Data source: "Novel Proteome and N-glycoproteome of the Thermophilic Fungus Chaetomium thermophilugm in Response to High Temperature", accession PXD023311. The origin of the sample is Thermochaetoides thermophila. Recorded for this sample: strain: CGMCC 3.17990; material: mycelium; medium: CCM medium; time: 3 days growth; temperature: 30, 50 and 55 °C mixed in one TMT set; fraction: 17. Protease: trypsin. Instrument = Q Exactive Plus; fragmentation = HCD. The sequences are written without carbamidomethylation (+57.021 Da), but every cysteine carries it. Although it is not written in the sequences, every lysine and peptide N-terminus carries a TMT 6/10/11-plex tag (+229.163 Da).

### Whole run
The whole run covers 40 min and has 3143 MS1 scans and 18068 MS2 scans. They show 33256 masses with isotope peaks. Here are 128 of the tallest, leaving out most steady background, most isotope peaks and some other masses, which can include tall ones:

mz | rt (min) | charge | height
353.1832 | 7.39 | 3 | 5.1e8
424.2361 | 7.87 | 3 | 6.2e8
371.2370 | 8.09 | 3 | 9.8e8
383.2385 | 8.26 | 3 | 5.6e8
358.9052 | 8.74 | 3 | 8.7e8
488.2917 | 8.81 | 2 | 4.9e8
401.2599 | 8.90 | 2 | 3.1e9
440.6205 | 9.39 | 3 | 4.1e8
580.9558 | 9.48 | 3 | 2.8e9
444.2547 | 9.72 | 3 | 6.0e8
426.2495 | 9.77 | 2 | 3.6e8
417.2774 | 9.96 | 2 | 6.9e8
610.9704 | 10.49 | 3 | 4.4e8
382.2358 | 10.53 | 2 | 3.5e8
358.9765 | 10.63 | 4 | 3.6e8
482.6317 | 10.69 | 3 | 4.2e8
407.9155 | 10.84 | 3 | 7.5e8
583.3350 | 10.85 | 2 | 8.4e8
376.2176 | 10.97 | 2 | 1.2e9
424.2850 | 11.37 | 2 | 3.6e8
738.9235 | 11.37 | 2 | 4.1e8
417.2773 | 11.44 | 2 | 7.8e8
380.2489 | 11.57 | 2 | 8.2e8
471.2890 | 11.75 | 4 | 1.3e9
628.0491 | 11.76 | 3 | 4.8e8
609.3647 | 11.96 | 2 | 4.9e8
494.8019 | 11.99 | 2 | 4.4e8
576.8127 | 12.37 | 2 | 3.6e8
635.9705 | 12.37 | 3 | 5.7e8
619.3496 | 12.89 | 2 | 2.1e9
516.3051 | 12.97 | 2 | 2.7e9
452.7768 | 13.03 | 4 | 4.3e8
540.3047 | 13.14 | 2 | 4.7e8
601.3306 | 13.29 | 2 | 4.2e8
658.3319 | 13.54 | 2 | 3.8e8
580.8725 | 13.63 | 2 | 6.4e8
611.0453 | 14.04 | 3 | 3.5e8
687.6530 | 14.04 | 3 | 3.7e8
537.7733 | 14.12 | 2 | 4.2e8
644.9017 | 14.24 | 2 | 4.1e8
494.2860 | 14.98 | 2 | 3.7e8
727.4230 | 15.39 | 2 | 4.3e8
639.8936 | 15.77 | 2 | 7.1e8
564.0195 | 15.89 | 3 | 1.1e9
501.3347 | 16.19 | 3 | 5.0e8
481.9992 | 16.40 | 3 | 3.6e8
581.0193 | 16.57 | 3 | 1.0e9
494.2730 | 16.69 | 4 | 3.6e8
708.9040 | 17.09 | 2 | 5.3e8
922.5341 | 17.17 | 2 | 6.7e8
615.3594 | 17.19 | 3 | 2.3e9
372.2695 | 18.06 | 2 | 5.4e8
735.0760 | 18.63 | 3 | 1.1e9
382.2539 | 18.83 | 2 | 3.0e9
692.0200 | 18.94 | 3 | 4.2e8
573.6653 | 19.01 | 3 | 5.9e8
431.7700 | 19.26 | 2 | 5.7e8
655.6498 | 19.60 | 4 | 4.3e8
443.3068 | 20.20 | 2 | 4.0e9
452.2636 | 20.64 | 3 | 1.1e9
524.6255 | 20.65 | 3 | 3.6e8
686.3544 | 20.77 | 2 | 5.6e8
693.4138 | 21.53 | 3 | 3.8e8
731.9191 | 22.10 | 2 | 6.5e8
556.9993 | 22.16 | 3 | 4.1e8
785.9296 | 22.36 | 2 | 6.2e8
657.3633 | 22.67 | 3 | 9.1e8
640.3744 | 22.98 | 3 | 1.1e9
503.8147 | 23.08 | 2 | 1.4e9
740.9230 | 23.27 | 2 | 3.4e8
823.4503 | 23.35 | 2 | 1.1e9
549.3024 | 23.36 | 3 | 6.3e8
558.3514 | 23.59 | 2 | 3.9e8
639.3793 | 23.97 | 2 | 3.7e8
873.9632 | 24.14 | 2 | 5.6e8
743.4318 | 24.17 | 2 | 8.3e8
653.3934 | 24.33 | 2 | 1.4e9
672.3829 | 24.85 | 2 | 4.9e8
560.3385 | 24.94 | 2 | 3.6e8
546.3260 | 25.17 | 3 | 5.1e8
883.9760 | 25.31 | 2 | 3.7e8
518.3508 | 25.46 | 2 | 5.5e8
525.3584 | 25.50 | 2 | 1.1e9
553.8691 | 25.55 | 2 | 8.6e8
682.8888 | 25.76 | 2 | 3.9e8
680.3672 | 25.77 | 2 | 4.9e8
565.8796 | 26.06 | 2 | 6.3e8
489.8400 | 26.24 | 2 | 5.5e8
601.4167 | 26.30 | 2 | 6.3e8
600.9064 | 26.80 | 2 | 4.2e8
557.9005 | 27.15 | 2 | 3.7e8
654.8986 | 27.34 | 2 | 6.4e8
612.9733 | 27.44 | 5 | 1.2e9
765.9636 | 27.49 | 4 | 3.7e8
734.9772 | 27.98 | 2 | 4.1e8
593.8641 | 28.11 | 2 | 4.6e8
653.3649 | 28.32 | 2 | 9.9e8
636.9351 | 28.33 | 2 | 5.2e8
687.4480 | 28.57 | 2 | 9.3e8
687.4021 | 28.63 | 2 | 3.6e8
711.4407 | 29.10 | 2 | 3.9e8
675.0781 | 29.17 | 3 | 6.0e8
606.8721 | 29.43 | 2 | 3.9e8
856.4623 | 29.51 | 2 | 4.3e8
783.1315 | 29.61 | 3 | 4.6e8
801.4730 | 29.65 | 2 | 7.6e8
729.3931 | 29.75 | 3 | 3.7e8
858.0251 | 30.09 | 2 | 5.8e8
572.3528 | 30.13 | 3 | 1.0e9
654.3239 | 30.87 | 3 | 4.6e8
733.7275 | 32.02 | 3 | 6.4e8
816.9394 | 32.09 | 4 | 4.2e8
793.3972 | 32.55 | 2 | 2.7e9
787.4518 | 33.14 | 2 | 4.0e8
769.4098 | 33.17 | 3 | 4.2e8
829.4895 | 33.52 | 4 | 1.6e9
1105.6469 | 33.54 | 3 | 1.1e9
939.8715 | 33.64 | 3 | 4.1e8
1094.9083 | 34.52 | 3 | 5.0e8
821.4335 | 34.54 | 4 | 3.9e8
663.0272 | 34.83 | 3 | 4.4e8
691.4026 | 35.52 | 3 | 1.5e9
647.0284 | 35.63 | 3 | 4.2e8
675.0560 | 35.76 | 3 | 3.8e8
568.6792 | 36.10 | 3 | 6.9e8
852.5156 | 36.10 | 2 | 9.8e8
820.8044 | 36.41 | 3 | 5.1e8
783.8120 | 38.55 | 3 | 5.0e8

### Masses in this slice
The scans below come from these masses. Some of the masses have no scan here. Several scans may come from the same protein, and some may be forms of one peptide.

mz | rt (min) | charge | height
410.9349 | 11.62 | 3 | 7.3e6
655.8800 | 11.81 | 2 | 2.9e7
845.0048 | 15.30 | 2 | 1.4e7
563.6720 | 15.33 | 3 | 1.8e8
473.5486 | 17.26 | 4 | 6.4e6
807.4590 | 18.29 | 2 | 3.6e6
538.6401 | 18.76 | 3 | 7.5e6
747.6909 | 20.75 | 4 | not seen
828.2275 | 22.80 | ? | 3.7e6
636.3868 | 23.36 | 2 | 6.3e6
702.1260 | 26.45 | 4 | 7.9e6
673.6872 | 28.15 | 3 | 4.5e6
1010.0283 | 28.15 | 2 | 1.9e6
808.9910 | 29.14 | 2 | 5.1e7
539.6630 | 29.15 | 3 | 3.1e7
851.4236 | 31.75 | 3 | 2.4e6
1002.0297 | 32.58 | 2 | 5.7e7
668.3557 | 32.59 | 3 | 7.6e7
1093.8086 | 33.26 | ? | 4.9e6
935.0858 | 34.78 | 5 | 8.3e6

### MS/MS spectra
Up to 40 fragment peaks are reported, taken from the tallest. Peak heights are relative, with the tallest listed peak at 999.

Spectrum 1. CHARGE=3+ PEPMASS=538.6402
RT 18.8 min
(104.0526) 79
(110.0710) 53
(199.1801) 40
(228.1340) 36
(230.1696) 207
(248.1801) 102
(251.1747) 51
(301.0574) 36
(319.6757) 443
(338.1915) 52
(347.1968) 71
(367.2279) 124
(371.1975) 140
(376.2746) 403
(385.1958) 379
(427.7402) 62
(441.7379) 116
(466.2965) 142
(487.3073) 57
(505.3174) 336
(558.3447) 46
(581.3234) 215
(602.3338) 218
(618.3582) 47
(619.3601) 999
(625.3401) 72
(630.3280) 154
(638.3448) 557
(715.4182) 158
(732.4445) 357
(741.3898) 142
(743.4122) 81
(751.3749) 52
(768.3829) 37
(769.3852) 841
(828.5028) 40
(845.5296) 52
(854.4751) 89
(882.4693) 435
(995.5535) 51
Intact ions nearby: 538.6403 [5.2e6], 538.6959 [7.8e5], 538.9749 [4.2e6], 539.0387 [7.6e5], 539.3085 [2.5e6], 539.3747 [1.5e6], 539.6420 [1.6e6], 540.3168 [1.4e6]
Interpretation: HVN(+0.98)GMLLNEK
Assignment confidence: very high, 99%
From: Polyadenylate-binding protein (CTHT_0042990, G0SAP2, Chaetomium thermophilum)
Fragment matches:
(104.0526) 79 imm. M
(110.0710) 53 imm. H
(199.1801) 40 unassigned
(228.1340) 36 LN internal
(230.1696) 207 tag ion
(248.1801) 102 unassigned
(251.1747) 51 unassigned
(301.0574) 36 unassigned
(319.6757) 443 b4^2
(338.1915) 52 unassigned
(347.1968) 71 unassigned
(367.2279) 124 b1
(371.1975) 140 unassigned
(376.2746) 403 y1
(385.1958) 379 b5^2
(427.7402) 62 unassigned
(441.7379) 116 b6^2
(466.2965) 142 b2
(487.3073) 57 y2-H2O
(505.3174) 336 y2
(558.3447) 46 unassigned
(581.3234) 215 b3
(602.3338) 218 y3-NH3
(618.3582) 47 unassigned
(619.3601) 999 y3
(625.3401) 72 unassigned
(630.3280) 154 unassigned
(638.3448) 557 b4
(715.4182) 158 y4-NH3
(732.4445) 357 y4
(741.3898) 142 a5
(743.4122) 81 unassigned
(751.3749) 52 b5-H2O
(768.3829) 37 unassigned
(769.3852) 841 b5
(828.5028) 40 y5-NH3
(845.5296) 52 y5
(854.4751) 89 a6
(882.4693) 435 b6
(995.5535) 51 b7

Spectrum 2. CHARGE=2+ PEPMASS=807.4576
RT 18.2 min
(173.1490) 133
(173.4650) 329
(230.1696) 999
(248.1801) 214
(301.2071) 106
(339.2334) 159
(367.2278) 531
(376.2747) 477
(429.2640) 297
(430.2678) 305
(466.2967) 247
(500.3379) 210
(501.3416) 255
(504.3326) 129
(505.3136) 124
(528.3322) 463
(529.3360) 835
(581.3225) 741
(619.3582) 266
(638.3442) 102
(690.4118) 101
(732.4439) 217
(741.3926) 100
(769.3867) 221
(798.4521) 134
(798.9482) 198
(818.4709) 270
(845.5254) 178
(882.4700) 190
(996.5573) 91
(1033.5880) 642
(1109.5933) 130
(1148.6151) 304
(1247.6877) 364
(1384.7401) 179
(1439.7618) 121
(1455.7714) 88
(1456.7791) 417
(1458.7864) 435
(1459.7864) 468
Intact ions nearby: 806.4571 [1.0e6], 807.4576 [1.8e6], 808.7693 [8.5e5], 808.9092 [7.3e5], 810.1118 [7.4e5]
Same neutral mass as scan 1, in a different charge state. Shared peaks include that scan's b4, b5, b6, y1, y2, y3, y4 and y5.
Interpretation: HVN(+0.98)GMLLNEK
Assignment confidence: very high, 99%
From: Polyadenylate-binding protein (CTHT_0042990, G0SAP2, Chaetomium thermophilum)
Fragment matches:
(173.1490) 133 unassigned
(173.4650) 329 unassigned
(230.1696) 999 tag ion
(248.1801) 214 unassigned
(301.2071) 106 unassigned
(339.2334) 159 a1
(367.2278) 531 b1
(376.2747) 477 y1
(429.2640) 297 unassigned
(430.2678) 305 unassigned
(466.2967) 247 b2
(500.3379) 210 unassigned
(501.3416) 255 unassigned
(504.3326) 129 unassigned
(505.3136) 124 y2
(528.3322) 463 unassigned
(529.3360) 835 unassigned
(581.3225) 741 b3
(619.3582) 266 y3
(638.3442) 102 b4
(690.4118) 101 unassigned
(732.4439) 217 y4
(741.3926) 100 a5
(769.3867) 221 b5
(798.4521) 134 precursor-H2O^2
(798.9482) 198 precursor-NH3^2
(818.4709) 270 unassigned
(845.5254) 178 y5
(882.4700) 190 b6
(996.5573) 91 unassigned
(1033.5880) 642 y7
(1109.5933) 130 b8
(1148.6151) 304 y8
(1247.6877) 364 y9
(1384.7401) 179 unassigned
(1439.7618) 121 unassigned
(1455.7714) 88 unassigned
(1456.7791) 417 unassigned
(1458.7864) 435 unassigned
(1459.7864) 468 unassigned

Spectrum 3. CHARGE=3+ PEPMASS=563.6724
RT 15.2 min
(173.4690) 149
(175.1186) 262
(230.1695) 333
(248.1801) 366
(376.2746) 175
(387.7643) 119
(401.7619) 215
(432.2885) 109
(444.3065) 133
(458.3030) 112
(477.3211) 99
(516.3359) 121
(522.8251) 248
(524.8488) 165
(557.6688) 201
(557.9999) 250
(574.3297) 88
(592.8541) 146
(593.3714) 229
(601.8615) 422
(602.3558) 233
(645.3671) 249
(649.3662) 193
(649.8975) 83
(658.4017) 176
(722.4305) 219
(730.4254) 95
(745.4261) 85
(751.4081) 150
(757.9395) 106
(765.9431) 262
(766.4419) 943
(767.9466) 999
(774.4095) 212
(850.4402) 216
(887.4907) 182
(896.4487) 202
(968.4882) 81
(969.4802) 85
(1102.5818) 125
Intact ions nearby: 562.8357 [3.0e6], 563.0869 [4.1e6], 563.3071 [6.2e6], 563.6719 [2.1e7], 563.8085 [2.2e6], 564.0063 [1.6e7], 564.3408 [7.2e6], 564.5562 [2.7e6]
Interpretation: KSQLEASIQAR
Assignment confidence: very high, 99%
From: Polyadenylate-binding protein (CTHT_0042990, G0SAP2, Chaetomium thermophilum)
Fragment matches:
(173.4690) 149 unassigned
(175.1186) 262 y1
(230.1695) 333 tag ion
(248.1801) 366 unassigned
(376.2746) 175 unassigned
(387.7643) 119 unassigned
(401.7619) 215 b3^2
(432.2885) 109 unassigned
(444.3065) 133 unassigned
(458.3030) 112 b4^2
(477.3211) 99 unassigned
(516.3359) 121 unassigned
(522.8251) 248 b5^2
(524.8488) 165 unassigned
(557.6688) 201 precursor-H2O^3
(557.9999) 250 precursor-NH3^3
(574.3297) 88 y5
(592.8541) 146 b7-H2O^2
(593.3714) 229 unassigned
(601.8615) 422 b7^2
(602.3558) 233 unassigned
(645.3671) 249 y6
(649.3662) 193 unassigned
(649.8975) 83 unassigned
(658.4017) 176 b8^2
(722.4305) 219 b9^2
(730.4254) 95 unassigned
(745.4261) 85 unassigned
(751.4081) 150 unassigned
(757.9395) 106 unassigned
(765.9431) 262 unassigned
(766.4419) 943 unassigned
(767.9466) 999 unassigned
(774.4095) 212 y7
(850.4402) 216 unassigned
(887.4907) 182 y8
(896.4487) 202 unassigned
(968.4882) 81 unassigned
(969.4802) 85 unassigned
(1102.5818) 125 y10

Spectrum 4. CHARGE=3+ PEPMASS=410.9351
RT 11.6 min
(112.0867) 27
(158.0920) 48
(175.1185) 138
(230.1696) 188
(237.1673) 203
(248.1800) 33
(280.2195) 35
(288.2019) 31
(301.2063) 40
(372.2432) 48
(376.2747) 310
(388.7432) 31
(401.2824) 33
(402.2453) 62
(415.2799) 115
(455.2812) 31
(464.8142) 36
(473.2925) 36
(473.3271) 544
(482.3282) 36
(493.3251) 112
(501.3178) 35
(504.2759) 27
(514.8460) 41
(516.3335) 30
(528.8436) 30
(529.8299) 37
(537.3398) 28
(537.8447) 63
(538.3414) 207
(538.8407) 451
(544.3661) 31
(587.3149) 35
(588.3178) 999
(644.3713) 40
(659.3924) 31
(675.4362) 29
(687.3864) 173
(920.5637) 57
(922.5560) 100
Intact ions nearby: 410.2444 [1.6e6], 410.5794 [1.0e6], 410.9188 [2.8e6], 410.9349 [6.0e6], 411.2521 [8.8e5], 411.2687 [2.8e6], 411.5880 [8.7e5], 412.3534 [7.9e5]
Interpretation: KLEVGAR
Assignment confidence: high, 90%
From: Uncharacterized protein (CTHT_0049450, G0SB98, Chaetomium thermophilum)
Fragment matches:
(112.0867) 27 imm. R-NH3
(158.0920) 48 y1-NH3
(175.1185) 138 y1
(230.1696) 188 tag ion
(237.1673) 203 unassigned
(248.1800) 33 unassigned
(280.2195) 35 unassigned
(288.2019) 31 unassigned
(301.2063) 40 unassigned
(372.2432) 48 unassigned
(376.2747) 310 unassigned
(388.7432) 31 unassigned
(401.2824) 33 unassigned
(402.2453) 62 y4
(415.2799) 115 b3^2
(455.2812) 31 unassigned
(464.8142) 36 b4^2
(473.2925) 36 unassigned
(473.3271) 544 unassigned
(482.3282) 36 unassigned
(493.3251) 112 b5^2
(501.3178) 35 unassigned
(504.2759) 27 unassigned
(514.8460) 41 unassigned
(516.3335) 30 unassigned
(528.8436) 30 b6^2
(529.8299) 37 unassigned
(537.3398) 28 unassigned
(537.8447) 63 unassigned
(538.3414) 207 unassigned
(538.8407) 451 unassigned
(544.3661) 31 unassigned
(587.3149) 35 unassigned
(588.3178) 999 unassigned
(644.3713) 40 y6
(659.3924) 31 unassigned
(675.4362) 29 unassigned
(687.3864) 173 unassigned
(920.5637) 57 unassigned
(922.5560) 100 unassigned

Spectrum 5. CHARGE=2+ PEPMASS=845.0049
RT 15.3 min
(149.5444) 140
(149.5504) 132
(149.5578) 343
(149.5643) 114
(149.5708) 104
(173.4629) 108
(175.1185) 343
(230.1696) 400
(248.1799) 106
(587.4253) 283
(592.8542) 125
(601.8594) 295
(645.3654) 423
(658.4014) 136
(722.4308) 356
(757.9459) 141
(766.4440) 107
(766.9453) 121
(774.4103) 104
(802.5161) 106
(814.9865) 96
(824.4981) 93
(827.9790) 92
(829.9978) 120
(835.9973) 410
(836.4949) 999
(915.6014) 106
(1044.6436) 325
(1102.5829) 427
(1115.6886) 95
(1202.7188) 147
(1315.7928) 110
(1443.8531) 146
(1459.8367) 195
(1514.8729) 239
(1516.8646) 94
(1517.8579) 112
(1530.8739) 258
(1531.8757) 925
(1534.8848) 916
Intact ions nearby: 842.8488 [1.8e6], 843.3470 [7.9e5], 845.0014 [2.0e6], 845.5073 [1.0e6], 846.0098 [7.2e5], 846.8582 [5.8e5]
Same neutral mass as scan 3, at another charge and at about the same time. Shared peaks include scan 3's b7^2, b8^2, b9^2, y1, y6, y7 and y10.
Interpretation: KSQLEASIQAR
Assignment confidence: very high, 99%
From: Polyadenylate-binding protein (CTHT_0042990, G0SAP2, Chaetomium thermophilum)
Fragment matches:
(149.5444) 140 unassigned
(149.5504) 132 unassigned
(149.5578) 343 unassigned
(149.5643) 114 unassigned
(149.5708) 104 unassigned
(173.4629) 108 unassigned
(175.1185) 343 y1
(230.1696) 400 tag ion
(248.1799) 106 unassigned
(587.4253) 283 b1
(592.8542) 125 b7-H2O^2
(601.8594) 295 b7^2
(645.3654) 423 y6
(658.4014) 136 b8^2
(722.4308) 356 b9^2
(757.9459) 141 b10^2
(766.4440) 107 unassigned
(766.9453) 121 unassigned
(774.4103) 104 y7
(802.5161) 106 b3
(814.9865) 96 unassigned
(824.4981) 93 unassigned
(827.9790) 92 unassigned
(829.9978) 120 unassigned
(835.9973) 410 precursor-H2O^2
(836.4949) 999 precursor-NH3^2
(915.6014) 106 b4
(1044.6436) 325 b5
(1102.5829) 427 y10
(1115.6886) 95 b6
(1202.7188) 147 b7
(1315.7928) 110 b8
(1443.8531) 146 b9
(1459.8367) 195 unassigned
(1514.8729) 239 unassigned
(1516.8646) 94 unassigned
(1517.8579) 112 unassigned
(1530.8739) 258 unassigned
(1531.8757) 925 unassigned
(1534.8848) 916 unassigned

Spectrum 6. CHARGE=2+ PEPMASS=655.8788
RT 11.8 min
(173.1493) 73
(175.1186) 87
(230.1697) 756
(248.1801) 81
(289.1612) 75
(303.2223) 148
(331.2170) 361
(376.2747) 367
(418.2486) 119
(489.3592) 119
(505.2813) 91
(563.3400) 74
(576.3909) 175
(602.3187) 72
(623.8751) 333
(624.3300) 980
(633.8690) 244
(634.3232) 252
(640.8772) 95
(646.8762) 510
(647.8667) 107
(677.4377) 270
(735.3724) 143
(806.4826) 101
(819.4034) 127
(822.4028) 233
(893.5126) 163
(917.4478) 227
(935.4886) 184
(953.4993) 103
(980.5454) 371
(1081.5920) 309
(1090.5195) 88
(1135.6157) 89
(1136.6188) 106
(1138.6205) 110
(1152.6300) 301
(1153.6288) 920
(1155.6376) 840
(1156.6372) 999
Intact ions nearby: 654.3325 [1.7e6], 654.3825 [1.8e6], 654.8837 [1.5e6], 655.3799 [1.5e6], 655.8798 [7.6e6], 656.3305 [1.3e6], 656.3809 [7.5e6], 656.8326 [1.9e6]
Interpretation: TSSETSLK
Assignment confidence: very high, 99%
From: Putative mitochondrial outer membrane beta-barrel protein (CTHT_0046540, G0S9N6, Chaetomium thermophilum)
Fragment matches:
(173.1493) 73 unassigned
(175.1186) 87 unassigned
(230.1697) 756 tag ion
(248.1801) 81 unassigned
(289.1612) 75 unassigned
(303.2223) 148 a1
(331.2170) 361 b1
(376.2747) 367 y1
(418.2486) 119 b2
(489.3592) 119 y2
(505.2813) 91 b3
(563.3400) 74 unassigned
(576.3909) 175 y3
(602.3187) 72 unassigned
(623.8751) 333 unassigned
(624.3300) 980 unassigned
(633.8690) 244 unassigned
(634.3232) 252 b4
(640.8772) 95 unassigned
(646.8762) 510 precursor-H2O^2
(647.8667) 107 unassigned
(677.4377) 270 y4
(735.3724) 143 b5
(806.4826) 101 y5
(819.4034) 127 unassigned
(822.4028) 233 b6
(893.5126) 163 y6
(917.4478) 227 unassigned
(935.4886) 184 b7
(953.4993) 103 unassigned
(980.5454) 371 y7
(1081.5920) 309 unassigned
(1090.5195) 88 unassigned
(1135.6157) 89 unassigned
(1136.6188) 106 unassigned
(1138.6205) 110 unassigned
(1152.6300) 301 unassigned
(1153.6288) 920 unassigned
(1155.6376) 840 unassigned
(1156.6372) 999 unassigned

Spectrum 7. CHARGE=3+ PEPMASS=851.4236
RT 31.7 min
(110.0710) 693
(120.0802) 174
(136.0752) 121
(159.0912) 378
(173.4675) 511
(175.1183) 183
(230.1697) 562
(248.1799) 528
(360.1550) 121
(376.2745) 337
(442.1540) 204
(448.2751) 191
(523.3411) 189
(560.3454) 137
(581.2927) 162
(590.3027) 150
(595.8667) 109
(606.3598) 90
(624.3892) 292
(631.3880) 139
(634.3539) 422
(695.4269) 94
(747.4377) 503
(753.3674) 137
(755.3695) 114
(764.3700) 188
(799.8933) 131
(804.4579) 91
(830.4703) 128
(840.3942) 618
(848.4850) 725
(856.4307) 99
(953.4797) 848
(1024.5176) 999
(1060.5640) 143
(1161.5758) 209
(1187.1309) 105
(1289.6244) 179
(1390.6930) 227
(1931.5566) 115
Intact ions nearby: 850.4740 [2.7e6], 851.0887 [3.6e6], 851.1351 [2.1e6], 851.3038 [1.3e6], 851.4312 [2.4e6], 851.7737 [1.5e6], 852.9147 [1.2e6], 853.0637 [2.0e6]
Interpretation: FAWLTPDNDTHALSYSAAWR via the M+1 peak
Assignment confidence: very high, 99%
From: Putative mitochondrial outer membrane beta-barrel protein (CTHT_0046540, G0S9N6, Chaetomium thermophilum)
Fragment matches:
(110.0710) 693 imm. H
(120.0802) 174 imm. F
(136.0752) 121 imm. Y
(159.0912) 378 imm. W
(173.4675) 511 unassigned
(175.1183) 183 y1
(230.1697) 562 tag ion
(248.1799) 528 unassigned
(360.1550) 121 unassigned
(376.2745) 337 unassigned
(442.1540) 204 PDND internal
(448.2751) 191 b2
(523.3411) 189 unassigned
(560.3454) 137 unassigned
(581.2927) 162 y10^2
(590.3027) 150 y5
(595.8667) 109 unassigned
(606.3598) 90 a3
(624.3892) 292 unassigned
(631.3880) 139 unassigned
(634.3539) 422 b3
(695.4269) 94 unassigned
(747.4377) 503 b4
(753.3674) 137 y6
(755.3695) 114 b11-H2O^2
(764.3700) 188 b11^2
(799.8933) 131 b12^2
(804.4579) 91 unassigned
(830.4703) 128 b5-H2O
(840.3942) 618 y7
(848.4850) 725 b5
(856.4307) 99 b13^2
(953.4797) 848 y8
(1024.5176) 999 y9
(1060.5640) 143 b7
(1161.5758) 209 y10
(1187.1309) 105 unassigned
(1289.6244) 179 b9
(1390.6930) 227 unassigned
(1931.5566) 115 unassigned

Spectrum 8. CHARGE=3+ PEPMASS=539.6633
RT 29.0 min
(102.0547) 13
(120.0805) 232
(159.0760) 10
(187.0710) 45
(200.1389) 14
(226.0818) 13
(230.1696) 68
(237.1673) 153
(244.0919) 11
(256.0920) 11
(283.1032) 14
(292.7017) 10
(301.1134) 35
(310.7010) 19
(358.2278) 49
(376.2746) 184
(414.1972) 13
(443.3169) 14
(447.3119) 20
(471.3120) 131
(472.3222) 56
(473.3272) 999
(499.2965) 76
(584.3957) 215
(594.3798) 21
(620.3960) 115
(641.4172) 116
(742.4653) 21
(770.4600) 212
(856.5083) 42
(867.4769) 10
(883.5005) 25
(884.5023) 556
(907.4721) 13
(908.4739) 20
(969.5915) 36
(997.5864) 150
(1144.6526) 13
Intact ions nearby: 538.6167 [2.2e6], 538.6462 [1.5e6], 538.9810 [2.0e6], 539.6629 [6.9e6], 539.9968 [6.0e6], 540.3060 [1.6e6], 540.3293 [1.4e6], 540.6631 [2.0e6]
Interpretation: QILGENLFPK
Assignment confidence: very high, 99%
From: Polyadenylate-binding protein (CTHT_0042990, G0SAP2, Chaetomium thermophilum)
Fragment matches:
(102.0547) 13 imm. E
(120.0805) 232 imm. F
(159.0760) 10 GE-CO internal
(187.0710) 45 GE internal
(200.1389) 14 unassigned
(226.0818) 13 EN-H2O internal
(230.1696) 68 tag ion
(237.1673) 153 y2^2
(244.0919) 11 EN internal
(256.0920) 11 unassigned
(283.1032) 14 GEN-H2O internal
(292.7017) 10 unassigned
(301.1134) 35 GEN internal
(310.7010) 19 y3^2
(358.2278) 49 b1
(376.2746) 184 y1
(414.1972) 13 LGEN internal
(443.3169) 14 a2
(447.3119) 20 unassigned
(471.3120) 131 b2
(472.3222) 56 unassigned
(473.3272) 999 y2
(499.2965) 76 unassigned
(584.3957) 215 b3
(594.3798) 21 unassigned
(620.3960) 115 y3
(641.4172) 116 b4
(742.4653) 21 a5
(770.4600) 212 b5
(856.5083) 42 a6
(867.4769) 10 b6-NH3
(883.5005) 25 unassigned
(884.5023) 556 b6
(907.4721) 13 unassigned
(908.4739) 20 unassigned
(969.5915) 36 a7
(997.5864) 150 b7
(1144.6526) 13 b8

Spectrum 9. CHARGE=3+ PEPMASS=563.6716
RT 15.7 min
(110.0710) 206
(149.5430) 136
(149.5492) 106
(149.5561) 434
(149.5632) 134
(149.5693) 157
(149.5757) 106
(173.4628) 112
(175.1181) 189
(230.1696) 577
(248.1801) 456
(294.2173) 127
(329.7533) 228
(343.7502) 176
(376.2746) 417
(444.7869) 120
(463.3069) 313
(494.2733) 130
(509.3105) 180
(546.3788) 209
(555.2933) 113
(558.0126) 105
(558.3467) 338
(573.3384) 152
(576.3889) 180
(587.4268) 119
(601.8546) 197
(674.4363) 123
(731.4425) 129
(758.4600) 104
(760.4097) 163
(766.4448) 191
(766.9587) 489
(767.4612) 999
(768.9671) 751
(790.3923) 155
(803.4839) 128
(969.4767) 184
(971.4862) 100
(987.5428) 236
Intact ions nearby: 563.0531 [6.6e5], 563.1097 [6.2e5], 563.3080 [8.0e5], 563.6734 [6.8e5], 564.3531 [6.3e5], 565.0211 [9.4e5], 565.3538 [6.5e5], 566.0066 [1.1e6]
The same neutral mass as scan 5, in a different charge state and at about the same time. Shared peaks include scan 5's b1, b7^2 and y1.
Interpretation: KSQLEASIQAR
Assignment confidence: high, 90%
From: Polyadenylate-binding protein (CTHT_0042990, G0SAP2, Chaetomium thermophilum)
Fragment matches:
(110.0710) 206 unassigned
(149.5430) 136 unassigned
(149.5492) 106 unassigned
(149.5561) 434 unassigned
(149.5632) 134 unassigned
(149.5693) 157 unassigned
(149.5757) 106 unassigned
(173.4628) 112 unassigned
(175.1181) 189 y1
(230.1696) 577 tag ion
(248.1801) 456 unassigned
(294.2173) 127 b1^2
(329.7533) 228 unassigned
(343.7502) 176 unassigned
(376.2746) 417 unassigned
(444.7869) 120 unassigned
(463.3069) 313 unassigned
(494.2733) 130 unassigned
(509.3105) 180 unassigned
(546.3788) 209 unassigned
(555.2933) 113 unassigned
(558.0126) 105 unassigned
(558.3467) 338 b6^2
(573.3384) 152 unassigned
(576.3889) 180 unassigned
(587.4268) 119 b1
(601.8546) 197 b7^2
(674.4363) 123 unassigned
(731.4425) 129 unassigned
(758.4600) 104 unassigned
(760.4097) 163 unassigned
(766.4448) 191 unassigned
(766.9587) 489 unassigned
(767.4612) 999 unassigned
(768.9671) 751 unassigned
(790.3923) 155 unassigned
(803.4839) 128 unassigned
(969.4767) 184 unassigned
(971.4862) 100 unassigned
(987.5428) 236 unassigned

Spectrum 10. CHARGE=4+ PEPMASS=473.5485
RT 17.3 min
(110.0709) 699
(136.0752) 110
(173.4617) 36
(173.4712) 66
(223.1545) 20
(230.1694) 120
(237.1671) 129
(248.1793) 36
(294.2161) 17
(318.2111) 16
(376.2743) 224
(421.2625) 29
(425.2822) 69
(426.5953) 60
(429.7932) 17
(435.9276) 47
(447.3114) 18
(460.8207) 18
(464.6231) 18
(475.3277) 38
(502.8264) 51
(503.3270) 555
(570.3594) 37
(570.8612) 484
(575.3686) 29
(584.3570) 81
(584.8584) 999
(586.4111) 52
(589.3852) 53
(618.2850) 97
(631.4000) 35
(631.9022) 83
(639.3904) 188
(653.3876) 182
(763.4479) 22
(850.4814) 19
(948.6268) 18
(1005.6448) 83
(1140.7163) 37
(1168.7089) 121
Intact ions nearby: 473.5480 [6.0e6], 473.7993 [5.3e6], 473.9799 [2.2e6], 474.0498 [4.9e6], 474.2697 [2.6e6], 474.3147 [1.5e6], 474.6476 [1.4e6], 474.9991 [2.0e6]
Interpretation: KVYVGYHIPK
Assignment confidence: very high, 99%
From: Polyadenylate-binding protein (CTHT_0042990, G0SAP2, Chaetomium thermophilum)
Fragment matches:
(110.0709) 699 imm. H
(136.0752) 110 imm. Y
(173.4617) 36 unassigned
(173.4712) 66 unassigned
(223.1545) 20 unassigned
(230.1694) 120 tag ion
(237.1671) 129 y2^2
(248.1793) 36 unassigned
(294.2161) 17 b1^2
(318.2111) 16 unassigned
(376.2743) 224 y1
(421.2625) 29 unassigned
(425.2822) 69 b3^2
(426.5953) 60 unassigned
(429.7932) 17 unassigned
(435.9276) 47 b7^3
(447.3114) 18 unassigned
(460.8207) 18 unassigned
(464.6231) 18 unassigned
(475.3277) 38 unassigned
(502.8264) 51 unassigned
(503.3270) 555 b5^2
(570.3594) 37 unassigned
(570.8612) 484 unassigned
(575.3686) 29 unassigned
(584.3570) 81 unassigned
(584.8584) 999 b6^2
(586.4111) 52 y3
(589.3852) 53 unassigned
(618.2850) 97 unassigned
(631.4000) 35 unassigned
(631.9022) 83 unassigned
(639.3904) 188 unassigned
(653.3876) 182 b7^2
(763.4479) 22 unassigned
(850.4814) 19 unassigned
(948.6268) 18 b4
(1005.6448) 83 b5
(1140.7163) 37 a6
(1168.7089) 121 b6

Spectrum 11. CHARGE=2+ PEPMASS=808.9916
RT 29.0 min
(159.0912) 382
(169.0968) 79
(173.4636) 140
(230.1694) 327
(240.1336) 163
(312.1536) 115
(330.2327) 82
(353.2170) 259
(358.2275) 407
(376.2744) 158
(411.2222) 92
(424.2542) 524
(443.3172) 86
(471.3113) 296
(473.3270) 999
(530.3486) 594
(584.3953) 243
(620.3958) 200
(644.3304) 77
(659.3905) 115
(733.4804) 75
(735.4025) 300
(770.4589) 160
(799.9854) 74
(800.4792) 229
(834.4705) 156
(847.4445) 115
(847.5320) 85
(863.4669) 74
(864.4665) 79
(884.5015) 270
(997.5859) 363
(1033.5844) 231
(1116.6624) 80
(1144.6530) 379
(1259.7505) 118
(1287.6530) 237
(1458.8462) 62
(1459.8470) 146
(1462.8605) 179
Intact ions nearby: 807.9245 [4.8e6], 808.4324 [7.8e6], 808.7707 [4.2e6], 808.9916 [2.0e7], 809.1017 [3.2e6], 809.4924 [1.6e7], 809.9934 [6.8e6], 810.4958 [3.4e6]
Same neutral mass as scan 8, in a different charge state and at about the same time. Shared peaks include scan 8's b3, b5, b6, b7, b8, y1, y2 and y3.
Interpretation: QILGENLFPK
Assignment confidence: very high, 99%
From: Polyadenylate-binding protein (CTHT_0042990, G0SAP2, Chaetomium thermophilum)
Fragment matches:
(159.0912) 382 unassigned
(169.0968) 79 unassigned
(173.4636) 140 unassigned
(230.1694) 327 tag ion
(240.1336) 163 unassigned
(312.1536) 115 unassigned
(330.2327) 82 a1
(353.2170) 259 unassigned
(358.2275) 407 b1
(376.2744) 158 y1
(411.2222) 92 unassigned
(424.2542) 524 unassigned
(443.3172) 86 a2
(471.3113) 296 b2
(473.3270) 999 y2
(530.3486) 594 unassigned
(584.3953) 243 b3
(620.3958) 200 y3
(644.3304) 77 unassigned
(659.3905) 115 unassigned
(733.4804) 75 y4
(735.4025) 300 unassigned
(770.4589) 160 b5
(799.9854) 74 precursor-H2O^2
(800.4792) 229 precursor-NH3^2
(834.4705) 156 unassigned
(847.4445) 115 unassigned
(847.5320) 85 unassigned
(863.4669) 74 unassigned
(864.4665) 79 unassigned
(884.5015) 270 b6
(997.5859) 363 b7
(1033.5844) 231 y7
(1116.6624) 80 a8
(1144.6530) 379 b8
(1259.7505) 118 y9
(1287.6530) 237 unassigned
(1458.8462) 62 unassigned
(1459.8470) 146 unassigned
(1462.8605) 179 unassigned

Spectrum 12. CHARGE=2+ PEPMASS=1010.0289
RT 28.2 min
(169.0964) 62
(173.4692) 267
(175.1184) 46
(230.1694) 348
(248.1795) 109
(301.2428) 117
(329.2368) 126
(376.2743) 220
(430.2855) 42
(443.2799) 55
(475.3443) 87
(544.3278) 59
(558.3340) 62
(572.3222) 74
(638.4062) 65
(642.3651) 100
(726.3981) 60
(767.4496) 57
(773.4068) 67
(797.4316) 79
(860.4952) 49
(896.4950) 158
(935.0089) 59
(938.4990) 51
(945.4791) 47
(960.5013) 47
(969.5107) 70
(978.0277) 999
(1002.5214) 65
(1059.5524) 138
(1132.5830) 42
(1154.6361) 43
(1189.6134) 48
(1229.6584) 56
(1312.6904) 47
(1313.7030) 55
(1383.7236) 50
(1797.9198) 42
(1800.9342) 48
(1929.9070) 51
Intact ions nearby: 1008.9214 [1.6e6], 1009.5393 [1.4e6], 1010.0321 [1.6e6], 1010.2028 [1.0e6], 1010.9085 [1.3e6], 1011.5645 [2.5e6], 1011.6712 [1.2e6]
Interpretation: VNEAM(+15.99)AVYEEYVK
Assignment confidence: very high, 99%
From: Polyadenylate-binding protein (CTHT_0042990, G0SAP2, Chaetomium thermophilum)
Fragment matches:
(169.0964) 62 unassigned
(173.4692) 267 unassigned
(175.1184) 46 unassigned
(230.1694) 348 tag ion
(248.1795) 109 unassigned
(301.2428) 117 a1
(329.2368) 126 b1
(376.2743) 220 y1
(430.2855) 42 unassigned
(443.2799) 55 b2
(475.3443) 87 y2
(544.3278) 59 a3
(558.3340) 62 unassigned
(572.3222) 74 b3
(638.4062) 65 y3
(642.3651) 100 unassigned
(726.3981) 60 b5-CH4SO
(767.4496) 57 y4
(773.4068) 67 unassigned
(797.4316) 79 b6-CH4SO
(860.4952) 49 unassigned
(896.4950) 158 y5
(935.0089) 59 unassigned
(938.4990) 51 unassigned
(945.4791) 47 unassigned
(960.5013) 47 b7
(969.5107) 70 unassigned
(978.0277) 999 precursor-CH4SO^2
(1002.5214) 65 unassigned
(1059.5524) 138 y6
(1132.5830) 42 unassigned
(1154.6361) 43 unassigned
(1189.6134) 48 unassigned
(1229.6584) 56 y8
(1312.6904) 47 y9-CH4SO
(1313.7030) 55 y9-CH4SO 13C
(1383.7236) 50 y10-CH4SO
(1797.9198) 42 unassigned
(1800.9342) 48 unassigned
(1929.9070) 51 unassigned

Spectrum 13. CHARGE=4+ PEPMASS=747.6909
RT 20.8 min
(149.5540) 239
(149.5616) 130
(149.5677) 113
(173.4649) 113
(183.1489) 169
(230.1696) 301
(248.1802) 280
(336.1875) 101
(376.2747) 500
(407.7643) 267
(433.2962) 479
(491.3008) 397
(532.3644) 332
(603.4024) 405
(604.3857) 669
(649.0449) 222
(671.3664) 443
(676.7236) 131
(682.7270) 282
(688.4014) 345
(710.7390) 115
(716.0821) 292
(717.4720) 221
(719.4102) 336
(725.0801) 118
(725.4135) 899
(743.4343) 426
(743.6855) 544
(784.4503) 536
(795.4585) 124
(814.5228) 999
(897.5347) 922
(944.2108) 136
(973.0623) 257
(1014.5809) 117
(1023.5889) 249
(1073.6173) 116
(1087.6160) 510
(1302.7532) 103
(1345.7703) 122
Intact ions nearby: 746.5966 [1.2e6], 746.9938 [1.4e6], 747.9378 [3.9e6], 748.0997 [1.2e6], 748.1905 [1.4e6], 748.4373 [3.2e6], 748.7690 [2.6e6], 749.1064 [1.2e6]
Interpretation: KAGLESVKEEGETQPLLDK
Assignment confidence: high, 90%
From: 26S proteasome regulatory subunit-like protein (CTHT_0003230, G0RZK0, Chaetomium thermophilum)
Fragment matches:
(149.5540) 239 unassigned
(149.5616) 130 unassigned
(149.5677) 113 unassigned
(173.4649) 113 unassigned
(183.1489) 169 unassigned
(230.1696) 301 tag ion
(248.1802) 280 unassigned
(336.1875) 101 unassigned
(376.2747) 500 y1
(407.7643) 267 y5^2
(433.2962) 479 unassigned
(491.3008) 397 y2
(532.3644) 332 unassigned
(603.4024) 405 unassigned
(604.3857) 669 y3
(649.0449) 222 b12^3
(671.3664) 443 unassigned
(676.7236) 131 unassigned
(682.7270) 282 b13^3
(688.4014) 345 unassigned
(710.7390) 115 unassigned
(716.0821) 292 unassigned
(717.4720) 221 y4
(719.4102) 336 unassigned
(725.0801) 118 unassigned
(725.4135) 899 b14^3
(743.4343) 426 precursor-NH3^4
(743.6855) 544 precursor-NH3^4 13C
(784.4503) 536 unassigned
(795.4585) 124 b16^3
(814.5228) 999 y5
(897.5347) 922 unassigned
(944.2108) 136 unassigned
(973.0623) 257 b12^2
(1014.5809) 117 b13-H2O^2
(1023.5889) 249 b13^2
(1073.6173) 116 unassigned
(1087.6160) 510 b14^2
(1302.7532) 103 unassigned
(1345.7703) 122 unassigned

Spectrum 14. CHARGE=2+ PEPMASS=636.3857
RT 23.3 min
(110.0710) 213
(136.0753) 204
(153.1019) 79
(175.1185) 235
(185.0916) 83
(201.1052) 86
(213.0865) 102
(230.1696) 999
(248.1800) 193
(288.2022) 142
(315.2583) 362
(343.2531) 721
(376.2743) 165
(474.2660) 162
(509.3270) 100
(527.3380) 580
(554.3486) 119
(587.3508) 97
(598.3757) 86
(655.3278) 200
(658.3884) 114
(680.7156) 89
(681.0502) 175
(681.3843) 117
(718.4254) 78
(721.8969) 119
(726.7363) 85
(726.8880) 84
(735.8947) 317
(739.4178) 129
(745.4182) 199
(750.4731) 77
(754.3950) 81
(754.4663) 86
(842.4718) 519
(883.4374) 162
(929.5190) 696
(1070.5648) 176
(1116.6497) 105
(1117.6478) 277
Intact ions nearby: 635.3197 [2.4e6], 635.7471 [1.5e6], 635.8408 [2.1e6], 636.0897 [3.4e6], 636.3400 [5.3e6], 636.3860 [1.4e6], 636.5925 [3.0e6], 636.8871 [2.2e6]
Interpretation: LPNPVIAYR
Assignment confidence: high, 95%
From: Uncharacterized protein (CTHT_0049450, G0SB98, Chaetomium thermophilum)
Fragment matches:
(110.0710) 213 unassigned
(136.0753) 204 imm. Y
(153.1019) 79 unassigned
(175.1185) 235 y1
(185.0916) 83 unassigned
(201.1052) 86 unassigned
(213.0865) 102 unassigned
(230.1696) 999 tag ion
(248.1800) 193 unassigned
(288.2022) 142 unassigned
(315.2583) 362 a1
(343.2531) 721 b1
(376.2743) 165 unassigned
(474.2660) 162 unassigned
(509.3270) 100 unassigned
(527.3380) 580 unassigned
(554.3486) 119 b3
(587.3508) 97 unassigned
(598.3757) 86 unassigned
(655.3278) 200 unassigned
(658.3884) 114 unassigned
(680.7156) 89 unassigned
(681.0502) 175 unassigned
(681.3843) 117 unassigned
(718.4254) 78 y6
(721.8969) 119 unassigned
(726.7363) 85 unassigned
(726.8880) 84 unassigned
(735.8947) 317 unassigned
(739.4178) 129 unassigned
(745.4182) 199 unassigned
(750.4731) 77 b5
(754.3950) 81 unassigned
(754.4663) 86 unassigned
(842.4718) 519 unassigned
(883.4374) 162 unassigned
(929.5190) 696 y8
(1070.5648) 176 unassigned
(1116.6497) 105 unassigned
(1117.6478) 277 unassigned

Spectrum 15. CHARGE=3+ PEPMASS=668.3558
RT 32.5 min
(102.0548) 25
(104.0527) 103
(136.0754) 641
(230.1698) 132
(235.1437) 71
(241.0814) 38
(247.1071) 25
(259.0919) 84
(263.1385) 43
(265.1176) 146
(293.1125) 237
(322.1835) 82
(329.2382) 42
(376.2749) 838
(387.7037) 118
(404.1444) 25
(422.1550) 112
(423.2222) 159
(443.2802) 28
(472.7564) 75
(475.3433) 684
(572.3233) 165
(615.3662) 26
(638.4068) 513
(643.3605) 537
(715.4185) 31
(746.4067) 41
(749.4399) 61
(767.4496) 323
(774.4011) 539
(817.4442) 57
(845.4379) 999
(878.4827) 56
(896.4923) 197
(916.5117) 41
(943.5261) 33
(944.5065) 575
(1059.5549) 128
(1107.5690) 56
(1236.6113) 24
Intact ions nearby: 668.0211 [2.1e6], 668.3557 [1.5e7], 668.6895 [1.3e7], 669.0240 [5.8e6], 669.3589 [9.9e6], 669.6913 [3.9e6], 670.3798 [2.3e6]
Against scan 12, the neutral mass is about 16.00 Da lighter. Shared peaks include that scan's b2, b3, y1, y2, y3, y4, y5 and y6. Moved by the same mass: that scan's b7 to 944.5065.
Interpretation: VNEAMAVYEEYVK
Assignment confidence: very high, 99%
From: Polyadenylate-binding protein (CTHT_0042990, G0SAP2, Chaetomium thermophilum)
Fragment matches:
(102.0548) 25 imm. E
(104.0527) 103 imm. M
(136.0754) 641 imm. Y
(230.1698) 132 tag ion
(235.1437) 71 VY-CO internal
(241.0814) 38 EE-H2O internal
(247.1071) 25 unassigned
(259.0919) 84 EE internal
(263.1385) 43 VY internal
(265.1176) 146 YE-CO internal
(293.1125) 237 YE internal
(322.1835) 82 unassigned
(329.2382) 42 b1
(376.2749) 838 y1
(387.7037) 118 unassigned
(404.1444) 25 YEE-H2O internal
(422.1550) 112 YEE internal
(423.2222) 159 unassigned
(443.2802) 28 b2
(472.7564) 75 unassigned
(475.3433) 684 y2
(572.3233) 165 b3
(615.3662) 26 a4
(638.4068) 513 y3
(643.3605) 537 b4
(715.4185) 31 unassigned
(746.4067) 41 a5
(749.4399) 61 y4-H2O
(767.4496) 323 y4
(774.4011) 539 b5
(817.4442) 57 a6
(845.4379) 999 b6
(878.4827) 56 y5-H2O
(896.4923) 197 y5
(916.5117) 41 a7
(943.5261) 33 unassigned
(944.5065) 575 b7
(1059.5549) 128 y6
(1107.5690) 56 b8
(1236.6113) 24 b9

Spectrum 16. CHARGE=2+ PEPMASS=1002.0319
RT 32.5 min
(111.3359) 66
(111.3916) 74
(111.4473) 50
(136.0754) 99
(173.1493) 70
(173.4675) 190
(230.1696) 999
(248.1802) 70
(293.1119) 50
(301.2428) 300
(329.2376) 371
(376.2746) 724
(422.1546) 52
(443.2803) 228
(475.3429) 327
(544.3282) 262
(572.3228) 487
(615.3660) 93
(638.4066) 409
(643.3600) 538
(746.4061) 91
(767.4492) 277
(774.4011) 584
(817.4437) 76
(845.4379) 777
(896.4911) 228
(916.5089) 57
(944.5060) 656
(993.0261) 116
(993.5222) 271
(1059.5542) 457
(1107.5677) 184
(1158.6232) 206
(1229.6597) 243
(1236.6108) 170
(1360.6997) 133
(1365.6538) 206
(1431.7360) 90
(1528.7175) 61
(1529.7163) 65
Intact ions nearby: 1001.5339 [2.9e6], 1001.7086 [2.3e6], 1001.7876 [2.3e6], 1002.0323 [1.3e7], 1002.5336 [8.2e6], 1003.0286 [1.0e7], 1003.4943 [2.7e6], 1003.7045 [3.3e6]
The same neutral mass as scan 15, at another charge and at about the same time. The peaks in common include scan 15's b8, b9, y1, y2, y3, y4, y5 and y6.
Interpretation: VNEAMAVYEEYVK
Assignment confidence: very high, 99%
From: Polyadenylate-binding protein (CTHT_0042990, G0SAP2, Chaetomium thermophilum)
Fragment matches:
(111.3359) 66 unassigned
(111.3916) 74 unassigned
(111.4473) 50 unassigned
(136.0754) 99 imm. Y
(173.1493) 70 unassigned
(173.4675) 190 unassigned
(230.1696) 999 tag ion
(248.1802) 70 unassigned
(293.1119) 50 YE internal
(301.2428) 300 a1
(329.2376) 371 b1
(376.2746) 724 y1
(422.1546) 52 YEE internal
(443.2803) 228 b2
(475.3429) 327 y2
(544.3282) 262 a3
(572.3228) 487 b3
(615.3660) 93 a4
(638.4066) 409 y3
(643.3600) 538 b4
(746.4061) 91 a5
(767.4492) 277 y4
(774.4011) 584 b5
(817.4437) 76 a6
(845.4379) 777 b6
(896.4911) 228 y5
(916.5089) 57 a7
(944.5060) 656 b7
(993.0261) 116 precursor-H2O^2
(993.5222) 271 precursor-NH3^2
(1059.5542) 457 y6
(1107.5677) 184 b8
(1158.6232) 206 y7
(1229.6597) 243 y8
(1236.6108) 170 b9
(1360.6997) 133 y9
(1365.6538) 206 b10
(1431.7360) 90 y10
(1528.7175) 61 b11
(1529.7163) 65 b11 13C

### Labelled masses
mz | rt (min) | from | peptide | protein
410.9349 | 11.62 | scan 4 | KLEVGAR | Uncharacterized protein (G0SB98)
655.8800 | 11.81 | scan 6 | TSSETSLK | Putative mitochondrial outer membrane beta-barrel protein (G0S9N6)
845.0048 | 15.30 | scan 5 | KSQLEASIQAR | Polyadenylate-binding protein (G0SAP2)
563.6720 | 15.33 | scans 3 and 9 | KSQLEASIQAR | Polyadenylate-binding protein (G0SAP2)
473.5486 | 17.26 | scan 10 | KVYVGYHIPK | Polyadenylate-binding protein (G0SAP2)
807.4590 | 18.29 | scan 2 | HVN(+0.98)GMLLNEK | Polyadenylate-binding protein (G0SAP2)
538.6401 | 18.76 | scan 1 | HVN(+0.98)GMLLNEK | Polyadenylate-binding protein (G0SAP2)
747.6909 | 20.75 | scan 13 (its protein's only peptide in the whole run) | KAGLESVKEEGETQPLLDK | 26S proteasome regulatory subunit-like protein (G0RZK0) (rests on one peptide)
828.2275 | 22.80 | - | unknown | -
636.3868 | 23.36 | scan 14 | LPNPVIAYR | Uncharacterized protein (G0SB98)
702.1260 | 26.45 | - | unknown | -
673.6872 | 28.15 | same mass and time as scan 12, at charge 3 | VNEAM(+15.99)AVYEEYVK | Polyadenylate-binding protein (G0SAP2)
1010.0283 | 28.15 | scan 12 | VNEAM(+15.99)AVYEEYVK | Polyadenylate-binding protein (G0SAP2)
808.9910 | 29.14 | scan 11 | QILGENLFPK | Polyadenylate-binding protein (G0SAP2)
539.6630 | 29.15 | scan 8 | QILGENLFPK | Polyadenylate-binding protein (G0SAP2)
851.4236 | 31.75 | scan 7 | FAWLTPDNDTHALSYSAAWR via the M+1 peak | Putative mitochondrial outer membrane beta-barrel protein (G0S9N6)
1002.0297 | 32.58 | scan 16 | VNEAMAVYEEYVK | Polyadenylate-binding protein (G0SAP2)
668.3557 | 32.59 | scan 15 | VNEAMAVYEEYVK | Polyadenylate-binding protein (G0SAP2)
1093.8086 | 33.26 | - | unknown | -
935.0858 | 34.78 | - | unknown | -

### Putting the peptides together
- Scans 1, 2, 3, 5, 8, 9, 10, 11, 12, 15 and 16: 5 peptides of Polyadenylate-binding protein (CTHT_0042990, G0SAP2, Chaetomium thermophilum). These scans cover residues 215-234, 476-486, 685-694 and 732-744 of its 777 residues.
- Scans 4 and 14: 2 peptides of Uncharacterized protein (CTHT_0049450, G0SB98, Chaetomium thermophilum). These scans cover residues 2480-2488 and 2666-2672 of its 2788 residues.
- Scans 6 and 7: 2 peptides of Putative mitochondrial outer membrane beta-barrel protein (CTHT_0046540, G0S9N6, Chaetomium thermophilum). These scans cover residues 20-27 and 227-246 of its 510 residues.